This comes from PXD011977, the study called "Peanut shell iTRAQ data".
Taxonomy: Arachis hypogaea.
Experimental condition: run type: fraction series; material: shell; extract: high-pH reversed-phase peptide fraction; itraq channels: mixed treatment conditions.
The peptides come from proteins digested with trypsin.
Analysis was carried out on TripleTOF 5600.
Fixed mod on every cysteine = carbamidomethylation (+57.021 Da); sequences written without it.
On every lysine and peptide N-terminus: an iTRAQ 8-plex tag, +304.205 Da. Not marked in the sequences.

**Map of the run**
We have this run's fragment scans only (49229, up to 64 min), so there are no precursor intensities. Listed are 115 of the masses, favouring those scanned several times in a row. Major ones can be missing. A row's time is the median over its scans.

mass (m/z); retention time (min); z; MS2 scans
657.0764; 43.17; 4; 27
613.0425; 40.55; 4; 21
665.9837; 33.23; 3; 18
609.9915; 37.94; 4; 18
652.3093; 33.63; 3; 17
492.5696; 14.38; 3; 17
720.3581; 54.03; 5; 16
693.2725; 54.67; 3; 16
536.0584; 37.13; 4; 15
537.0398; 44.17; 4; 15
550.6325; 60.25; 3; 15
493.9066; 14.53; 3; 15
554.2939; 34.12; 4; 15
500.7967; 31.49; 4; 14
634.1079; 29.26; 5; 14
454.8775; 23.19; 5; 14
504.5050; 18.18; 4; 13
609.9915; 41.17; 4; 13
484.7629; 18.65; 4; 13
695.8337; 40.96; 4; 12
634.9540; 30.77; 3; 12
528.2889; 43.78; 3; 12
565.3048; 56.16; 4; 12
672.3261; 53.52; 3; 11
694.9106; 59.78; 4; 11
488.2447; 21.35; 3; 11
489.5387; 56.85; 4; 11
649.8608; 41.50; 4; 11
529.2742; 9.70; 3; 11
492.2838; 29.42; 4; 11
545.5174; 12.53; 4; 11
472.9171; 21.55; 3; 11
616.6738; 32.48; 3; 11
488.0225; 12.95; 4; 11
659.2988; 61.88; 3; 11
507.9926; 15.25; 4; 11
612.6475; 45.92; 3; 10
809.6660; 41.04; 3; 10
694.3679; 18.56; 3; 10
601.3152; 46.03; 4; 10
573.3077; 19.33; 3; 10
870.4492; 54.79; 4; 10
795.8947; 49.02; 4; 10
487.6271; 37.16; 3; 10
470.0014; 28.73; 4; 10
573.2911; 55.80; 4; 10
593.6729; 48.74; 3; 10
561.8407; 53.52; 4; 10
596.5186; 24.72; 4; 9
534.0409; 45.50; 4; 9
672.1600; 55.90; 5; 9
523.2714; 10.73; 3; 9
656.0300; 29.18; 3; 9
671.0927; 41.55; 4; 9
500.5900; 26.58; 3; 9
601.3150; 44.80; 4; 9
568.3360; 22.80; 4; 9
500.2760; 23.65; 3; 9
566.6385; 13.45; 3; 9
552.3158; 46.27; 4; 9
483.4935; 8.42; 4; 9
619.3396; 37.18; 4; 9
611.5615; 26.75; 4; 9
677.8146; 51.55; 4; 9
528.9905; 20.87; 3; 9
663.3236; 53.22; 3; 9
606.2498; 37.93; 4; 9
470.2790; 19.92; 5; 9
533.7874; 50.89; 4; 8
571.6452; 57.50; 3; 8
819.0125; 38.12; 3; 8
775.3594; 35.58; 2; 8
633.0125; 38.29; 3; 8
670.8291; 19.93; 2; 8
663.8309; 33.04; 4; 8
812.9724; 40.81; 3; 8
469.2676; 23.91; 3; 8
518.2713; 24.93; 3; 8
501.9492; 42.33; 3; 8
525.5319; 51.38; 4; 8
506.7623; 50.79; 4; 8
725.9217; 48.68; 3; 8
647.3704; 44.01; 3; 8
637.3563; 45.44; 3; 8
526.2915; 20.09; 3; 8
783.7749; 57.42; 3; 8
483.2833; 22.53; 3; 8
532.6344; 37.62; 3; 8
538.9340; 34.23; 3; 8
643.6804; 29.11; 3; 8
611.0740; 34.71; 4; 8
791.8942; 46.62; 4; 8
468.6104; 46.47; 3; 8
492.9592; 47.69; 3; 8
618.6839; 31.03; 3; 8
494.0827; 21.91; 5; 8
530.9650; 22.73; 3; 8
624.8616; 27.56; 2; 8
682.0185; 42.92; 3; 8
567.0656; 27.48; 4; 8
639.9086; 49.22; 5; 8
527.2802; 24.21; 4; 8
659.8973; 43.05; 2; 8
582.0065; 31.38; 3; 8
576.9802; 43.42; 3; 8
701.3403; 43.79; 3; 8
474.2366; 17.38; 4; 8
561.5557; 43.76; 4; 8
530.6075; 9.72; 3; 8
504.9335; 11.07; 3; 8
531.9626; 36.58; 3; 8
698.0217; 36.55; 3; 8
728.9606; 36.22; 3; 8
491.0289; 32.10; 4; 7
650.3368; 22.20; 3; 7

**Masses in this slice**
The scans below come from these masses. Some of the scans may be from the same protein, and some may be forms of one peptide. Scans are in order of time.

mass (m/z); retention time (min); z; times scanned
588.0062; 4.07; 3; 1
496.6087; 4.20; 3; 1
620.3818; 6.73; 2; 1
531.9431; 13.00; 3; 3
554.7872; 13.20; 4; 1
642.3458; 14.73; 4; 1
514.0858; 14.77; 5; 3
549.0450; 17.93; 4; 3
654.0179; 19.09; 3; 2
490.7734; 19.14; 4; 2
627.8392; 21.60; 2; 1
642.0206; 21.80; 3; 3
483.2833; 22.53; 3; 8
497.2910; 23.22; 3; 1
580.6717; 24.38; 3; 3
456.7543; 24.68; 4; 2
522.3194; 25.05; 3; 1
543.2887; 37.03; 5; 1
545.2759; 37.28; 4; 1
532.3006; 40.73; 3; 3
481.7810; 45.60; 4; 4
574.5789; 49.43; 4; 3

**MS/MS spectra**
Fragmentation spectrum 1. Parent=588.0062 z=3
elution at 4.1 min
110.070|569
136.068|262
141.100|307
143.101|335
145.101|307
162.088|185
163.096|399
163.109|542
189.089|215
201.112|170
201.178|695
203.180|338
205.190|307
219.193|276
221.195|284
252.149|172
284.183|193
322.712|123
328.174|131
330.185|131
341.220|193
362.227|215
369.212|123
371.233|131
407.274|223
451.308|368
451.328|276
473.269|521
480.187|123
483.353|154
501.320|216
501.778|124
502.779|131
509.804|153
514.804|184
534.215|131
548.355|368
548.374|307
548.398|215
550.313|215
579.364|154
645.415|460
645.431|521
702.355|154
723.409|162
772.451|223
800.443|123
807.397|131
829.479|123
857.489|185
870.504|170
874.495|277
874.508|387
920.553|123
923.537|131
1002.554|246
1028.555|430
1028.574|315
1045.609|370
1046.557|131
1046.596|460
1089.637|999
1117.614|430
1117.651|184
Best hit: GRPTSAATAPPK, probability 99%
Fragment matches: [(362.227, "b1"), (451.328, "y1"), (473.269, "b7²⁺"), (501.320, "b2-NH3"), (514.804, "b8-H2O²⁺"), (548.374, "y2"), (550.313, "b9-H2O²⁺"), (645.431, "y3"), (857.489, "b6-NH3"), (870.504, "y6-H2O"), (874.508, "b6"), (1028.574, "b8-H2O"), (1046.596, "b8"), (1089.637, "a9"), (1117.614, "b9")]

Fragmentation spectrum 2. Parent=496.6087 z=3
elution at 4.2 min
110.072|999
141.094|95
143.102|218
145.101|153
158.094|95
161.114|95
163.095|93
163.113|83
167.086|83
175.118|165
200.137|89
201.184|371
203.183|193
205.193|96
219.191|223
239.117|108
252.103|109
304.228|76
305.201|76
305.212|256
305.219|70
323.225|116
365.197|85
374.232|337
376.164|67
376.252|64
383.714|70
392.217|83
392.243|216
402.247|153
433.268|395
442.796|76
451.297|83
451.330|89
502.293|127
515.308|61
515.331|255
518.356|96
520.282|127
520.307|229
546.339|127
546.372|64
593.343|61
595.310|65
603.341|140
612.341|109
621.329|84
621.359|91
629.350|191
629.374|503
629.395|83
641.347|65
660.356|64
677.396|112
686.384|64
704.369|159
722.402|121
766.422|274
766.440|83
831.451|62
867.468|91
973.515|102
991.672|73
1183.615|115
Best hit: SQTTHNIQVR, probability 99%
Fragment matches: [(110.072, "imm H"), (158.094, "y1-NH3"), (175.118, "y1"), (239.117, "internal TH"), (305.212, "intact tag"), (365.197, "internal HNI"), (383.714, "y6²⁺"), (392.243, "b1"), (402.247, "y3"), (502.293, "b2-H2O"), (515.331, "y4"), (520.307, "b2"), (593.343, "a3"), (603.341, "b3-H2O"), (612.341, "y5-NH3"), (621.359, "b3"), (629.374, "y5"), (704.369, "b4-H2O"), (722.402, "b4"), (766.440, "y6"), (867.468, "y7"), (973.515, "b6")]

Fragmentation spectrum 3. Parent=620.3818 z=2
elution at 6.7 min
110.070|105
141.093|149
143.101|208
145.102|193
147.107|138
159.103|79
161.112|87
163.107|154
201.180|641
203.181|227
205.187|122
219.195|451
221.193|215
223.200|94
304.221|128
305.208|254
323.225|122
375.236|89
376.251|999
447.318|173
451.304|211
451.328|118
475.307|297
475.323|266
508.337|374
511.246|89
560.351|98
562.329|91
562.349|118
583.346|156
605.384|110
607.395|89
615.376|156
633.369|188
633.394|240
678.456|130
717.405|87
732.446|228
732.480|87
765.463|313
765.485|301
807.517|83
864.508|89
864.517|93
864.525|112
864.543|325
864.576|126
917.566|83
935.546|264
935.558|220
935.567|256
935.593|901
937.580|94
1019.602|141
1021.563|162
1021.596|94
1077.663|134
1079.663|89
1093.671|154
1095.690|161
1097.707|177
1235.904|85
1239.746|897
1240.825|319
Best hit: AVSAVGK, probability 99%
Fragment matches: [(305.208, "intact tag"), (376.251, "b1"), (447.318, "a2"), (451.328, "y1"), (475.323, "b2"), (508.337, "y2"), (562.349, "b3"), (607.395, "y3"), (615.376, "b4-H2O"), (633.394, "b4"), (678.456, "y4"), (732.446, "b5"), (765.485, "y5"), (864.543, "y6")]

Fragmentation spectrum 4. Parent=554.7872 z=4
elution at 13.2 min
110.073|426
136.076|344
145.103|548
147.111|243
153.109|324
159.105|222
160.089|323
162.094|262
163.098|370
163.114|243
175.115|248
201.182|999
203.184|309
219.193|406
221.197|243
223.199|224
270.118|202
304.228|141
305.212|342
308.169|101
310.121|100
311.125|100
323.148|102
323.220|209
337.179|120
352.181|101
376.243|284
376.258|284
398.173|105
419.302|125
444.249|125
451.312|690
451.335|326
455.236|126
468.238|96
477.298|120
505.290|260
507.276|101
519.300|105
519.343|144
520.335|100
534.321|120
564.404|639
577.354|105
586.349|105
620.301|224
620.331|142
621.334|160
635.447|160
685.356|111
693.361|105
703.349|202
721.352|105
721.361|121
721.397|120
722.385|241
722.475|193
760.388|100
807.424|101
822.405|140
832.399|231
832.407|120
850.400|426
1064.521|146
Best hit: AEDTEVDTAEQSAIK with an M+1 precursor, probability 95%
Fragment matches: [(305.212, "intact tag"), (376.243, "b1"), (451.312, "y1"), (477.298, "a2"), (505.290, "b2"), (564.404, "y2"), (620.331, "b3"), (621.334, "b3 13C"), (635.447, "y3"), (703.349, "b4-H2O"), (721.361, "b4"), (722.475, "y4"), (822.405, "a5"), (832.399, "b5-H2O"), (850.400, "b5"), (1064.521, "b7")]

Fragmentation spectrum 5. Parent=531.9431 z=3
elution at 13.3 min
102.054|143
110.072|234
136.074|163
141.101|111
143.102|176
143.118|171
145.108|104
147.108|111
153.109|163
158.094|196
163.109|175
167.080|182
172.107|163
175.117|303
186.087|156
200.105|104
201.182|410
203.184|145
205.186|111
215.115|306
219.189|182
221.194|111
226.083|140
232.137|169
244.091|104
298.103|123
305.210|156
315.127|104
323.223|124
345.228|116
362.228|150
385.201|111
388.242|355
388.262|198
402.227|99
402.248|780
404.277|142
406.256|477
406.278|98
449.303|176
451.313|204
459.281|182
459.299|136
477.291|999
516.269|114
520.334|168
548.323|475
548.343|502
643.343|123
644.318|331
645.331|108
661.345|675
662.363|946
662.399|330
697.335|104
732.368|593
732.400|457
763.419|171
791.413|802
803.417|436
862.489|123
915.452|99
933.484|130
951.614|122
Best hit: TAANEAAQMGIGR, probability 99%
Fragment matches: [(102.054, "imm E"), (158.094, "y1-NH3"), (172.107, "internal AQ-CO"), (175.117, "y1"), (186.087, "internal AN"), (200.105, "internal AQ"), (215.115, "y2-NH3"), (226.083, "internal NE-H2O"), (232.137, "y2"), (244.091, "internal NE"), (305.210, "intact tag"), (315.127, "internal ANE"), (345.228, "y3"), (402.227, "y8²⁺"), (402.248, "y4"), (406.256, "b1"), (449.303, "a2"), (459.281, "b2-H2O"), (477.291, "b2"), (516.269, "y5-NH3"), (520.334, "a3"), (548.343, "b3"), (644.318, "y6-NH3"), (645.331, "b4-NH3"), (661.345, "y6"), (662.363, "b4"), (732.368, "y7"), (763.419, "a5"), (791.413, "b5"), (803.417, "y8"), (862.489, "b6"), (915.452, "b7-H2O"), (933.484, "b7")]

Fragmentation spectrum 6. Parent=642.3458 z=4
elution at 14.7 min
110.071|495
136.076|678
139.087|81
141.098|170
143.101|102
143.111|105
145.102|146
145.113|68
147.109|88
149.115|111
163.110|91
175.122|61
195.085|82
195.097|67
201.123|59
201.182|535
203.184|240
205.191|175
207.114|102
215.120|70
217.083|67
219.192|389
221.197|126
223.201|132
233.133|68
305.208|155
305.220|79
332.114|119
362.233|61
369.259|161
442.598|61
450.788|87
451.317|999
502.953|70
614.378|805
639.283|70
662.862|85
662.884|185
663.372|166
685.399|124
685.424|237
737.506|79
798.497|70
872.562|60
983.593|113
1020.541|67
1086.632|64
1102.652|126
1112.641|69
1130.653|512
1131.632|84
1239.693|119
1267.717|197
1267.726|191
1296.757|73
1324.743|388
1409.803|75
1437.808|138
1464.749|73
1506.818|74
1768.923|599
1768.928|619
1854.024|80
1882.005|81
Best hit: KYTEHGISEDLAYK, probability 99%
Fragment matches: [(110.071, "imm H"), (136.076, "imm Y"), (195.085, "internal HG"), (201.123, "internal IS"), (217.083, "internal SE"), (305.208, "intact tag"), (369.259, "b1²⁺"), (450.788, "b2²⁺"), (451.317, "y1"), (614.378, "y2"), (662.884, "b6²⁺"), (685.424, "y3"), (737.506, "b1"), (798.497, "y4"), (872.562, "a2"), (983.593, "b3-H2O"), (1102.652, "a4"), (1112.641, "b4-H2O"), (1130.653, "b4"), (1267.726, "b5"), (1296.757, "a6"), (1324.743, "b6"), (1437.808, "b7"), (1506.818, "b8-H2O"), (1768.928, "b10"), (1854.024, "a11"), (1882.005, "b11")]

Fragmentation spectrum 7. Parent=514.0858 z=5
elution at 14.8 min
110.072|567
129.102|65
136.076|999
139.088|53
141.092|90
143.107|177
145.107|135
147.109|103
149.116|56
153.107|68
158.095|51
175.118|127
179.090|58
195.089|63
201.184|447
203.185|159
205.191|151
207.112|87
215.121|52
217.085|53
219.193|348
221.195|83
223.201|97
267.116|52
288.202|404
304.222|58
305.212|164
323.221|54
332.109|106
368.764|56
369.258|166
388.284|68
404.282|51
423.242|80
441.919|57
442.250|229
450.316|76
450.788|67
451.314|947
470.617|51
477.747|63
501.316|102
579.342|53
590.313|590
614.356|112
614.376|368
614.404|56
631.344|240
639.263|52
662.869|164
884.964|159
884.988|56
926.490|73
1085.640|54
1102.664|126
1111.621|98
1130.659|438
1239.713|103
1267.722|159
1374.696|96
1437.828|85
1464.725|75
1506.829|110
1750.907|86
Same neutral mass as scan 6, at another charge and at about the same time. The peaks in common include that scan's b1²⁺, b2²⁺, b4, b5, b6²⁺, b7, y1 and y2.
Best hit: KYTEHGISEDLAYK, probability 99%
Fragment matches: [(110.072, "imm H"), (136.076, "imm Y"), (195.089, "internal HG"), (217.085, "internal SE"), (305.212, "intact tag"), (332.109, "internal SED"), (369.258, "b1²⁺"), (423.242, "b5³⁺"), (442.250, "b6³⁺"), (450.788, "b2²⁺"), (451.314, "y1"), (501.316, "b3²⁺"), (590.313, "b10³⁺"), (614.376, "y2"), (662.869, "b6²⁺"), (884.964, "b10²⁺"), (1102.664, "a4"), (1130.659, "b4"), (1239.713, "a5"), (1267.722, "b5"), (1437.828, "b7"), (1506.829, "b8-H2O"), (1750.907, "b10-H2O")]

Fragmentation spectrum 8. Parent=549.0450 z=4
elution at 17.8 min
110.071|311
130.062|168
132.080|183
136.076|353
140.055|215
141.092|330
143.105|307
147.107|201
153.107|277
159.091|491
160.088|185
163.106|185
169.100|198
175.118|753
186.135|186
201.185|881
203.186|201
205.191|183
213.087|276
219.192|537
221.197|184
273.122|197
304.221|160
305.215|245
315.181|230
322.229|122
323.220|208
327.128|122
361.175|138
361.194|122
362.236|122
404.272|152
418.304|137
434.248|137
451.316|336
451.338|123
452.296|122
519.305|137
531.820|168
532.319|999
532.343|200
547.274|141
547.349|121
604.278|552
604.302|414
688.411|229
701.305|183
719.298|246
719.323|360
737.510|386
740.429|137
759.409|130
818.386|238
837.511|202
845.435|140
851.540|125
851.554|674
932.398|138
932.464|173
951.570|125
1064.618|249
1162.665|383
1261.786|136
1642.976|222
Best hit: KNPDVVNVDGWADR, probability 99%
Fragment matches: [(159.091, "imm W"), (175.118, "y1"), (273.122, "y2-NH3"), (305.215, "intact tag"), (327.128, "internal NPD"), (361.175, "y3"), (532.319, "b4²⁺"), (547.274, "y4"), (604.278, "y5"), (688.411, "b7²⁺"), (701.305, "y6-H2O"), (719.323, "y6"), (737.510, "b1"), (818.386, "y7"), (851.554, "b2"), (932.398, "y8"), (1162.665, "b5"), (1261.786, "b6")]

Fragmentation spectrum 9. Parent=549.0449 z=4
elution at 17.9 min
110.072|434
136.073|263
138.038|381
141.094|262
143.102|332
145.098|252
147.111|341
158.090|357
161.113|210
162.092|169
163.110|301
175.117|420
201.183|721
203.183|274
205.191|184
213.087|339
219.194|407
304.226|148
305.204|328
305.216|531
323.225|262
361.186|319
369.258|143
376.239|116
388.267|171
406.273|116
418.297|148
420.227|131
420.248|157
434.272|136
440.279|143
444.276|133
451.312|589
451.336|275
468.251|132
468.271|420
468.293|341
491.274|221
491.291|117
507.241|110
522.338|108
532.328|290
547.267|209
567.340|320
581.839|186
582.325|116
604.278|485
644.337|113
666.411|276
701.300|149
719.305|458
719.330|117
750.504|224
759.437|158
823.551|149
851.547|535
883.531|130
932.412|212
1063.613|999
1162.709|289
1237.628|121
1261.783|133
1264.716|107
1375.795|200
Same precursor as scan 8 and at about the same time. Shared peaks include scan 8's b2, b4²⁺, b6, y1, y4, y5 and y8.
Best hit: KNPDVVNVDGWADR, probability 99%
Fragment matches: [(158.090, "y1-NH3"), (175.117, "y1"), (361.186, "y3"), (369.258, "b1²⁺"), (507.241, "y9-H2O²⁺"), (532.328, "b4²⁺"), (547.267, "y4"), (581.839, "b5²⁺"), (604.278, "y5"), (701.300, "y6-H2O"), (719.305, "y6"), (823.551, "a2"), (851.547, "b2"), (932.412, "y8"), (1063.613, "b4"), (1162.709, "b5"), (1261.783, "b6"), (1375.795, "b7")]

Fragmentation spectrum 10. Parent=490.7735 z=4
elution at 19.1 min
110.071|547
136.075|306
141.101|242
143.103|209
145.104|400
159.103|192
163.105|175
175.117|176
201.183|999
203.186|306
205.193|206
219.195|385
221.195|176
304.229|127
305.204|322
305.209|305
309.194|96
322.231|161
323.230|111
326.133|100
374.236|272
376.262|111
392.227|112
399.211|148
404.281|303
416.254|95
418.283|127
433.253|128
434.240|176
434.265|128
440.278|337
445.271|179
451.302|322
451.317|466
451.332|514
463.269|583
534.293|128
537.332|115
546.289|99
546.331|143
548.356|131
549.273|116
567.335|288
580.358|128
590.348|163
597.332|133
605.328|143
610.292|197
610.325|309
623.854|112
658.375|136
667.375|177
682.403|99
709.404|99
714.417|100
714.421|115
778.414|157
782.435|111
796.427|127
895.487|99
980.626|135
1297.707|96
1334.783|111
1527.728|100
Best hit: SAM[+15.9949]VSVIGLDSEK, probability 99%
Fragment matches: [(305.209, "intact tag"), (445.271, "b2-H2O"), (451.317, "y1"), (463.269, "b2"), (580.358, "y2"), (610.325, "b3"), (667.375, "y3"), (709.404, "b4"), (778.414, "b5-H2O"), (782.435, "y4"), (796.427, "b5"), (895.487, "b6")]

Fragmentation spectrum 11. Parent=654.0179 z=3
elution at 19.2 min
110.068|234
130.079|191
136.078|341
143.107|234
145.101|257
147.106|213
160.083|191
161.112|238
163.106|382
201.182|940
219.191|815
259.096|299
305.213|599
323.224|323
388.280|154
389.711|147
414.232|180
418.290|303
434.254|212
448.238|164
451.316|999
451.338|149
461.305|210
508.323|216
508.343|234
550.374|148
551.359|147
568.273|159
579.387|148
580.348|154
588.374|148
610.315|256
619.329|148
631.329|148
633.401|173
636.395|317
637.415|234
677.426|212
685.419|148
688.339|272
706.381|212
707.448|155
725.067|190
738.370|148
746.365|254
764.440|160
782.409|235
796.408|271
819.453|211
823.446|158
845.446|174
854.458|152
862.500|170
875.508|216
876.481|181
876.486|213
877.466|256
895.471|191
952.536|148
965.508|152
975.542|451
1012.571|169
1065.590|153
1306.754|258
The same neutral mass as scan 10, in a different charge state and at about the same time. The peaks in common include that scan's b3, b5, b6, y1 and y2.
Best hit: SAM[+15.9949]VSVIGLDSEK, probability 99%
Fragment matches: [(305.213, "intact tag"), (448.238, "y5²⁺"), (451.316, "y1"), (580.348, "y2"), (610.315, "b3"), (782.409, "y4"), (796.408, "b5"), (877.466, "b6-H2O"), (895.471, "b6"), (952.536, "y6"), (1065.590, "b8")]

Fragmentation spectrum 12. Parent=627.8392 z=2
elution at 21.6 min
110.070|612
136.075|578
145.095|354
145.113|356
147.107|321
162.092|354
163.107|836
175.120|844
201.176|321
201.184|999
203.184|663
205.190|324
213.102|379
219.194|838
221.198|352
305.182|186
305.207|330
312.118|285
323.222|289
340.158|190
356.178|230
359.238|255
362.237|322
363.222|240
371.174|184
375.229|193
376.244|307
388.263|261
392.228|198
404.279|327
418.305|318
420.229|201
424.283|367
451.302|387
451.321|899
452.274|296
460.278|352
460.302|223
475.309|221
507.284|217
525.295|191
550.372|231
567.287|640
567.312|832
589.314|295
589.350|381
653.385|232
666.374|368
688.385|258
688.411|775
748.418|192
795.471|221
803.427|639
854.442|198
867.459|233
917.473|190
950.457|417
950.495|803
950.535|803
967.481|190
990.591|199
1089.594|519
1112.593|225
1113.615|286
Best hit: FDVETAIR, probability 99%
Fragment matches: [(175.120, "y1"), (305.207, "intact tag"), (359.238, "y3"), (424.283, "a1"), (452.274, "b1"), (460.278, "y4"), (567.312, "b2"), (589.314, "y5"), (666.374, "b3"), (688.411, "y6"), (803.427, "y7"), (967.481, "b6")]

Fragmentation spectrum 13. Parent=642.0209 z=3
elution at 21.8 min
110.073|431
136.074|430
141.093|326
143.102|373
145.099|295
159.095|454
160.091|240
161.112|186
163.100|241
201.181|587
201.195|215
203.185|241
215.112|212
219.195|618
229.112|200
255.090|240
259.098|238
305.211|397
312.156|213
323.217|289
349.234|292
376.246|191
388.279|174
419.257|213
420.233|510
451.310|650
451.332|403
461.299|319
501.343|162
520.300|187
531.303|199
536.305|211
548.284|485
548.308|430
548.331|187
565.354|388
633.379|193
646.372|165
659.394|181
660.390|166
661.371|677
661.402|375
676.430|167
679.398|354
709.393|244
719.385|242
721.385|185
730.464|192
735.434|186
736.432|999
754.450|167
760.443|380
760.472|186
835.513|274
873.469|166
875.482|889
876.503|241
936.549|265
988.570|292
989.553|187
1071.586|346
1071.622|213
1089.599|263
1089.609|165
Best hit: DQIVDLTVGNNK, probability 99%
Fragment matches: [(305.211, "intact tag"), (420.233, "b1"), (451.310, "y1"), (520.300, "a2"), (548.308, "b2"), (548.331, "y2-NH3"), (565.354, "y2"), (633.379, "a3"), (661.371, "b3"), (661.402, "y3-H2O"), (679.398, "y3"), (719.385, "y4-NH3"), (736.432, "y4"), (760.443, "b4"), (835.513, "y5"), (875.482, "b5"), (936.549, "y6"), (988.570, "b6"), (1071.586, "b7-H2O"), (1089.609, "b7")]

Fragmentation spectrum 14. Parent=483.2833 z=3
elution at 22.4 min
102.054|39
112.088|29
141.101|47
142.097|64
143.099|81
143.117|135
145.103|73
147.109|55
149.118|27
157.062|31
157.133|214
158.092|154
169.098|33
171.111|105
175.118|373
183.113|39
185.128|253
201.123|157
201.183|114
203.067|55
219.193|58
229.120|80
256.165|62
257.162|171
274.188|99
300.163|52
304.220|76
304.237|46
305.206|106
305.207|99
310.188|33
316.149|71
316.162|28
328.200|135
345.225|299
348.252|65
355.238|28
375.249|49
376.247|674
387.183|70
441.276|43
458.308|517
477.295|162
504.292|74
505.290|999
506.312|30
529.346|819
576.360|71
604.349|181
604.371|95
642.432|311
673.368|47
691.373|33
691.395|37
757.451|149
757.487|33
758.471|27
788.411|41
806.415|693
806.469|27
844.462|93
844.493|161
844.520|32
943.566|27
Best hit: AEVSDIAIAVR, probability 99%
Fragment matches: [(102.054, "imm E"), (112.088, "imm R-NH3"), (143.117, "internal AV-CO"), (157.133, "internal IA-CO"), (158.092, "y1-NH3"), (171.111, "internal AV"), (175.118, "y1"), (185.128, "internal IA"), (201.123, "internal EV-CO"), (203.067, "internal SD"), (229.120, "internal EV"), (256.165, "internal AIA"), (257.162, "y2-NH3"), (274.188, "y2"), (316.149, "internal EVS"), (328.200, "y3-NH3"), (345.225, "y3"), (348.252, "a1"), (355.238, "internal AIAV"), (376.247, "b1"), (387.183, "internal SDIA"), (441.276, "y4-NH3"), (458.308, "y4"), (477.295, "p-H2O³⁺"), (505.290, "b2"), (529.346, "y5"), (576.360, "a3"), (604.371, "b3"), (642.432, "y6"), (673.368, "b4-H2O"), (691.395, "b4"), (757.451, "y7"), (788.411, "b5-H2O"), (806.415, "b5"), (844.493, "y8"), (943.566, "y9")]

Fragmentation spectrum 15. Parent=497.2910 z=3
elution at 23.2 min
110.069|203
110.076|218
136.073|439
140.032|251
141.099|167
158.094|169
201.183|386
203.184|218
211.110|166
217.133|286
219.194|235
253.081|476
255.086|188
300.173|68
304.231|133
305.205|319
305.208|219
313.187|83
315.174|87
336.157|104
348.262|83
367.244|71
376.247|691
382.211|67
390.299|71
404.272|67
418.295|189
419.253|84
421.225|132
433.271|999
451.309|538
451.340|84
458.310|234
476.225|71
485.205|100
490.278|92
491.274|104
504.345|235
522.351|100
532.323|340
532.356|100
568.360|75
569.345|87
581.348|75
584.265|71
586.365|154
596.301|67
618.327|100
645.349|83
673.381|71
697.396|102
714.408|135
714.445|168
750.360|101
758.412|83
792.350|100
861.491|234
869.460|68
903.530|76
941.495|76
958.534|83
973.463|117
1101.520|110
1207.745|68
Best hit: AGVPFQQGLIR, probability 99%
Fragment matches: [(158.094, "y1-NH3"), (305.208, "intact tag"), (348.262, "a1"), (376.247, "b1"), (433.271, "b2"), (458.310, "y4"), (491.274, "p-H2O³⁺"), (504.345, "a3"), (532.323, "b3"), (569.345, "y5-NH3"), (586.365, "y5"), (697.396, "y6-NH3"), (714.408, "y6"), (861.491, "y7"), (941.495, "y8-NH3"), (958.534, "y8")]

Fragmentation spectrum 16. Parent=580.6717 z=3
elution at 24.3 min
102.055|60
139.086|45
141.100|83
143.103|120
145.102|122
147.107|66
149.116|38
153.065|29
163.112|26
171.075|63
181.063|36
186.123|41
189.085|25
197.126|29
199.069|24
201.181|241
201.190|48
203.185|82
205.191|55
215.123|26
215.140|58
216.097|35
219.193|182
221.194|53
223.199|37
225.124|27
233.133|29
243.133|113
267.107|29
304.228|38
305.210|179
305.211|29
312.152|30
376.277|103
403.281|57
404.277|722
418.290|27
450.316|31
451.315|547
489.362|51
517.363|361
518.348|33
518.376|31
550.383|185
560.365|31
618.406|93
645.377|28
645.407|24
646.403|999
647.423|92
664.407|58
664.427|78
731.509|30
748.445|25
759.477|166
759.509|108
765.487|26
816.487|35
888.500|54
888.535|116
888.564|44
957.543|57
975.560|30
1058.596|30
Best hit: VLELESTNVK, probability 99%
Fragment matches: [(102.055, "imm E"), (171.075, "internal ST-H2O"), (189.085, "internal ST"), (215.140, "internal LE-CO"), (216.097, "internal TN"), (225.124, "internal LE-H2O"), (243.133, "internal LE"), (305.211, "intact tag"), (404.277, "b1"), (451.315, "y1"), (489.362, "a2"), (517.363, "b2"), (550.383, "y2"), (618.406, "a3"), (646.403, "b3"), (664.427, "y3"), (748.445, "y4-NH3"), (759.477, "b4"), (888.535, "b5"), (957.543, "b6-H2O"), (975.560, "b6"), (1058.596, "b7-H2O")]

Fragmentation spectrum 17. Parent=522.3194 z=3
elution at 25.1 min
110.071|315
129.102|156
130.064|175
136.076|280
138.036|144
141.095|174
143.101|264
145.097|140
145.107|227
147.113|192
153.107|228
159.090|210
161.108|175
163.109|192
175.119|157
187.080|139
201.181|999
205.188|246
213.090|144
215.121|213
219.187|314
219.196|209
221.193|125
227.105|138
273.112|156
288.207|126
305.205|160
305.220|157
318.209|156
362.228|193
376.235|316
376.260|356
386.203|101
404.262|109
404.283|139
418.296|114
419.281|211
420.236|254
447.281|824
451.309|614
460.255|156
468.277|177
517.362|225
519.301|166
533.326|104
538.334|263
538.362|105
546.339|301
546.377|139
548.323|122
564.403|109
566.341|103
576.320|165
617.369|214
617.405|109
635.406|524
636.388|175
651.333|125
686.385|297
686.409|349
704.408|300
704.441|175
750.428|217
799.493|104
Best hit: AAVASLLPSK, probability 95%
Fragment matches: [(305.220, "intact tag"), (318.209, "y3²⁺"), (376.260, "b1"), (419.281, "a2"), (447.281, "b2"), (451.309, "y1"), (538.362, "y2"), (546.339, "b3"), (617.405, "b4"), (635.406, "y3"), (686.409, "b5-H2O"), (704.408, "b5"), (799.493, "b6-H2O")]

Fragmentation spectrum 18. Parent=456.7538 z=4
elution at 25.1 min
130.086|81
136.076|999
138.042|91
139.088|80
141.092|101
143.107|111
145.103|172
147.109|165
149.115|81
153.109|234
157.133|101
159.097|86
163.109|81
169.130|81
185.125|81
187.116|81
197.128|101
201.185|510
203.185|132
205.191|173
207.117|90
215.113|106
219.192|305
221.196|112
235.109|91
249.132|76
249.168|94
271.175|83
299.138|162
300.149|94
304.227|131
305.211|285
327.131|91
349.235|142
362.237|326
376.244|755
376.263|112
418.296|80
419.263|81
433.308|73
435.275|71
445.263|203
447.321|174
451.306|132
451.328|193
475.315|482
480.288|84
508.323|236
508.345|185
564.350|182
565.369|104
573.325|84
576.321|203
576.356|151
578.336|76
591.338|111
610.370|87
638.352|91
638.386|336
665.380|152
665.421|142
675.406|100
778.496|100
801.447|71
Best hit: AVYYALDDTGK, probability 99%
Fragment matches: [(136.076, "imm Y"), (305.211, "intact tag"), (376.244, "b1"), (433.308, "y1-H2O"), (447.321, "a2"), (451.328, "y1"), (475.315, "b2"), (508.345, "y2"), (610.370, "a3"), (638.386, "b3"), (801.447, "b4")]

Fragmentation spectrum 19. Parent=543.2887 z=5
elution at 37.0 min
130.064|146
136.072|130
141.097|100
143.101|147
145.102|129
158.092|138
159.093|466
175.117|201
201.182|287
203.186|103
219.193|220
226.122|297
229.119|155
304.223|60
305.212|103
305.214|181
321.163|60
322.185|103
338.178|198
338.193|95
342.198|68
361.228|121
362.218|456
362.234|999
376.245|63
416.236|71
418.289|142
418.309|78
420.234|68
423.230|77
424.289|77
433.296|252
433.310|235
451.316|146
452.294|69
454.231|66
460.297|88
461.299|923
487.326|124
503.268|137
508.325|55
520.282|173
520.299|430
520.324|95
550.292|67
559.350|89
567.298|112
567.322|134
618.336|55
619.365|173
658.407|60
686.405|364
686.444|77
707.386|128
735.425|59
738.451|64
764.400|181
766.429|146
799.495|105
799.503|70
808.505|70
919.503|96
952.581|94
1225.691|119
Best hit: GVPQLLDASNGMWSKPTFR, probability 99%
Fragment matches: [(158.092, "y1-NH3"), (159.093, "imm W"), (175.117, "y1"), (229.119, "internal LD"), (305.212, "intact tag"), (322.185, "y2"), (342.198, "internal LLD"), (362.234, "b1"), (423.230, "y3"), (433.310, "a2"), (461.299, "b2"), (503.268, "y4-NH3"), (520.282, "y4"), (520.299, "y6²⁺"), (658.407, "a4"), (686.405, "b4"), (707.386, "y9²⁺"), (764.400, "y10²⁺"), (799.495, "b5"), (952.581, "y5"), (1225.691, "y7")]

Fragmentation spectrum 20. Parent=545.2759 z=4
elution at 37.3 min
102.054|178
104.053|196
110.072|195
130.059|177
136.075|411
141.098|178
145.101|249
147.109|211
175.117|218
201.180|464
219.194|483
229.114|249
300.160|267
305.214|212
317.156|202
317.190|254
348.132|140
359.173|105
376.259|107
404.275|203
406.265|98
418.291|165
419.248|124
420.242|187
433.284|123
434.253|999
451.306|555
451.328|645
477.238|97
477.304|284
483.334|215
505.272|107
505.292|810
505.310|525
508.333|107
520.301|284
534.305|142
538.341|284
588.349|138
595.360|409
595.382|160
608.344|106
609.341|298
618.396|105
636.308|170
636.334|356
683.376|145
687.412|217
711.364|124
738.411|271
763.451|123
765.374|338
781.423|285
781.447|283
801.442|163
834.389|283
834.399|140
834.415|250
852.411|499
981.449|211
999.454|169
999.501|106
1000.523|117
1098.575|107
Best hit: EAMESFVEAVGEGSK, probability 99%
Fragment matches: [(102.054, "imm E"), (104.053, "imm M"), (300.160, "internal VEA"), (305.214, "intact tag"), (406.265, "a1"), (434.253, "b1"), (451.328, "y1"), (477.304, "a2"), (505.292, "b2"), (538.341, "y2"), (595.382, "y3"), (608.344, "a3"), (636.334, "b3"), (763.451, "y5-H2O"), (765.374, "b4"), (781.447, "y5"), (834.399, "b5-H2O"), (852.411, "b5"), (981.449, "b6-H2O"), (999.454, "b6"), (1098.575, "b7")]

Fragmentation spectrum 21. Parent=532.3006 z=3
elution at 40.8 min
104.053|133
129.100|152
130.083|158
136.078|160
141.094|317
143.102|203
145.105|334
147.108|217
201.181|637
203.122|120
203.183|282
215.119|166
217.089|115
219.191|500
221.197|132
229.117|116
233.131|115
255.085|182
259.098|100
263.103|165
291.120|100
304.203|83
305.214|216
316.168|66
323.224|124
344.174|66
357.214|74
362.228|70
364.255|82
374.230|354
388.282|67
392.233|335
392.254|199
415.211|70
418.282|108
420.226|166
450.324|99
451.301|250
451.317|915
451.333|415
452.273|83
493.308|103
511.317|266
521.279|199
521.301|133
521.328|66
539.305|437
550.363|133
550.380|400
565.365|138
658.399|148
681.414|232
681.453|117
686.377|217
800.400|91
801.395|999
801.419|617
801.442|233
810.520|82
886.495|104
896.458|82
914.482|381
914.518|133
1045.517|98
Best hit: SFFDLMVK, probability 99%
Fragment matches: [(104.053, "imm M"), (305.214, "intact tag"), (364.255, "a1"), (392.254, "b1"), (451.317, "y1"), (511.317, "a2"), (521.301, "b2-H2O"), (539.305, "b2"), (550.380, "y2"), (658.399, "a3"), (681.414, "y3"), (686.377, "b3"), (801.419, "b4"), (886.495, "a5"), (896.458, "b5-H2O"), (914.482, "b5"), (1045.517, "b6")]

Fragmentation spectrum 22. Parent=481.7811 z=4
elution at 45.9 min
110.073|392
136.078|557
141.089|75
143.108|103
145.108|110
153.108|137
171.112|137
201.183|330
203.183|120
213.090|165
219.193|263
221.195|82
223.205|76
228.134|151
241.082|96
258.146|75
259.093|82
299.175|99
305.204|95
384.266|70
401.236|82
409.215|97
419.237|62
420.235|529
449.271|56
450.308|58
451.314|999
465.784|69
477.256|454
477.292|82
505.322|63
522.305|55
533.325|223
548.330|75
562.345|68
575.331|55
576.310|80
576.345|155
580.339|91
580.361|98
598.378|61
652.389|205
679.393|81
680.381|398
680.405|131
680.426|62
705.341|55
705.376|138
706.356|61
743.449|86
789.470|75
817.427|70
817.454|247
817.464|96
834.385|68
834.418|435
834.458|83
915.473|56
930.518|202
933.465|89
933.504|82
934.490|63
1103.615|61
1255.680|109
Best hit: DLFHLLPDAFK, probability 99%
Fragment matches: [(110.073, "imm H"), (305.204, "intact tag"), (409.215, "b4²⁺"), (420.235, "b1"), (451.314, "y1"), (505.322, "a2"), (522.305, "b6²⁺"), (533.325, "b2"), (580.361, "y2-H2O"), (598.378, "y2"), (652.389, "a3"), (680.381, "b3"), (817.454, "b4"), (930.518, "b5"), (1255.680, "b8")]

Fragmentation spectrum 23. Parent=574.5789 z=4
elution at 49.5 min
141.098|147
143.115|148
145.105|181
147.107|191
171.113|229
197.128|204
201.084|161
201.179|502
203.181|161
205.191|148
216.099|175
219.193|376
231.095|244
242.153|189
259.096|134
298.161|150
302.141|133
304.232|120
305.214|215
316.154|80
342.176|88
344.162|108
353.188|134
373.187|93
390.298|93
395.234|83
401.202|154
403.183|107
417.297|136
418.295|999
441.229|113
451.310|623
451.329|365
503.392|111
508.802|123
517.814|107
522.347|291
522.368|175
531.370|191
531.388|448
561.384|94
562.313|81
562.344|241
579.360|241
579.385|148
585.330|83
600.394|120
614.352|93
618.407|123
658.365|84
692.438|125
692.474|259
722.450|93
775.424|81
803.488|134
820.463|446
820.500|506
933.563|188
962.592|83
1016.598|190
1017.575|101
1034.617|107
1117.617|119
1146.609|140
Best hit: LLSSDLTEAVAAQLQK, probability 99%
Fragment matches: [(242.153, "internal AVA"), (305.214, "intact tag"), (316.154, "internal SDL"), (390.298, "a1"), (401.202, "internal TEAV"), (403.183, "internal LSSD"), (418.295, "b1"), (451.310, "y1"), (503.392, "a2"), (531.388, "b2"), (562.344, "y2-NH3"), (579.385, "y2"), (600.394, "b3-H2O"), (618.407, "b3"), (692.474, "y3"), (803.488, "y4-NH3"), (820.463, "b5"), (820.500, "y4"), (933.563, "b6"), (962.592, "y6"), (1016.598, "b7-H2O"), (1034.617, "b7")]

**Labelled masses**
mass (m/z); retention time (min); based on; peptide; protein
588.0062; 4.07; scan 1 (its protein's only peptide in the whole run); GRPTSAATAPPK; Coatomer subunit delta (A0A445BEC7) (rests on one peptide)
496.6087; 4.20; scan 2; SQTTHNIQVR; Pyruvate kinase (A0A444YX87)
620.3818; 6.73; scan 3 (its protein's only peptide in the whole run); AVSAVGK; a variant or close relative of Mitogen-activated protein kinase (A0A444ZRX3) (rests on one peptide)
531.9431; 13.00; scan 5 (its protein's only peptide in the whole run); TAANEAAQMGIGR; eIF(iso)4E (rests on one peptide)
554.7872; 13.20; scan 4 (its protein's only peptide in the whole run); AEDTEVDTAEQSAIK with an M+1 precursor; AP-2 complex subunit alpha (A0A445BW90) (rests on one peptide)
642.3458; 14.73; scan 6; KYTEHGISEDLAYK; Ketol-acid reductoisomerase, chloroplastic (A0A445ADB6)
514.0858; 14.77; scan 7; KYTEHGISEDLAYK; Ketol-acid reductoisomerase, chloroplastic (A0A445ADB6)
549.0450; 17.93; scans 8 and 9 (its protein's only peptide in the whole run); KNPDVVNVDGWADR; AP-2 complex subunit alpha (A0A445BW90) (rests on one peptide)
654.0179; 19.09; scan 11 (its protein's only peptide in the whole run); SAM[+15.9949]VSVIGLDSEK; Malonyl-CoA:ACP transacylase (MAT) domain-containing protein (A0A445EVS9) (rests on one peptide)
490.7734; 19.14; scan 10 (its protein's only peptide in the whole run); SAM[+15.9949]VSVIGLDSEK; Malonyl-CoA:ACP transacylase (MAT) domain-containing protein (A0A445EVS9) (rests on one peptide)
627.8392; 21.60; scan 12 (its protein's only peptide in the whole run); FDVETAIR; Vacuolar protein sorting-associated protein 11 homolog (A0A445EBG8) (rests on one peptide)
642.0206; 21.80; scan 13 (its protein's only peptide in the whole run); DQIVDLTVGNNK; KRT9 of Homo sapiens (or a close relative), a contaminant (rests on one peptide)
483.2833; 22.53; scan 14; AEVSDIAIAVR; Pyruvate kinase (A0A444YX87)
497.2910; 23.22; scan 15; AGVPFQQGLIR; amidophosphoribosyltransferase (A0A445E319)
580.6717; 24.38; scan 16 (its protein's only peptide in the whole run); VLELESTNVK; peptidylprolyl isomerase (A0A445DGU8) (rests on one peptide)
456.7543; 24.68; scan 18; AVYYALDDTGK; Ketol-acid reductoisomerase, chloroplastic (A0A445ADB6)
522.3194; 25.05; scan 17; AAVASLLPSK; Pentatricopeptide repeat-containing protein (A0A445BSL7)
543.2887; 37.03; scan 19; GVPQLLDASNGMWSKPTFR; Pyruvate kinase (A0A444YX87)
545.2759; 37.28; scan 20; EAMESFVEAVGEGSK; Pentatricopeptide repeat-containing protein (A0A445BSL7)
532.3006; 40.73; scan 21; SFFDLMVK; Pentatricopeptide repeat-containing protein (A0A445BSL7)
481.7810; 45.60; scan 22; DLFHLLPDAFK; Ketol-acid reductoisomerase, chloroplastic (A0A445ADB6)
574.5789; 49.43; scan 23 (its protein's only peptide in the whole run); LLSSDLTEAVAAQLQK; Delta(3,5)-Delta(2,4)-dienoyl-CoA isomerase (A0A445BDI0) (rests on one peptide)

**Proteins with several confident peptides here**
- Scans 2, 14 and 19: 3 peptides of Pyruvate kinase (Ahy_B05g073874, A0A444YX87). These scans cover residues 86-104, 393-403 and 528-537 of its 539 residues.
- Scans 4, 8 and 9: 2 peptides of AP-2 complex subunit alpha (Ahy_A08g039418, A0A445BW90). These scans cover residues 174-187 and 607-621 of its 1023 residues.
- Scans 6, 7, 18 and 22: 3 peptides of Ketol-acid reductoisomerase, chloroplastic (Ahy_B02g057799, A0A445ADB6). These scans cover residues 110-120, 334-347 and 368-378 of its 593 residues.
- Scans 17, 20 and 21: 3 peptides of Pentatricopeptide repeat-containing protein (Ahy_A08g038007, A0A445BSL7). These scans cover residues 297-311, 482-489 and 581-590 of its 635 residues.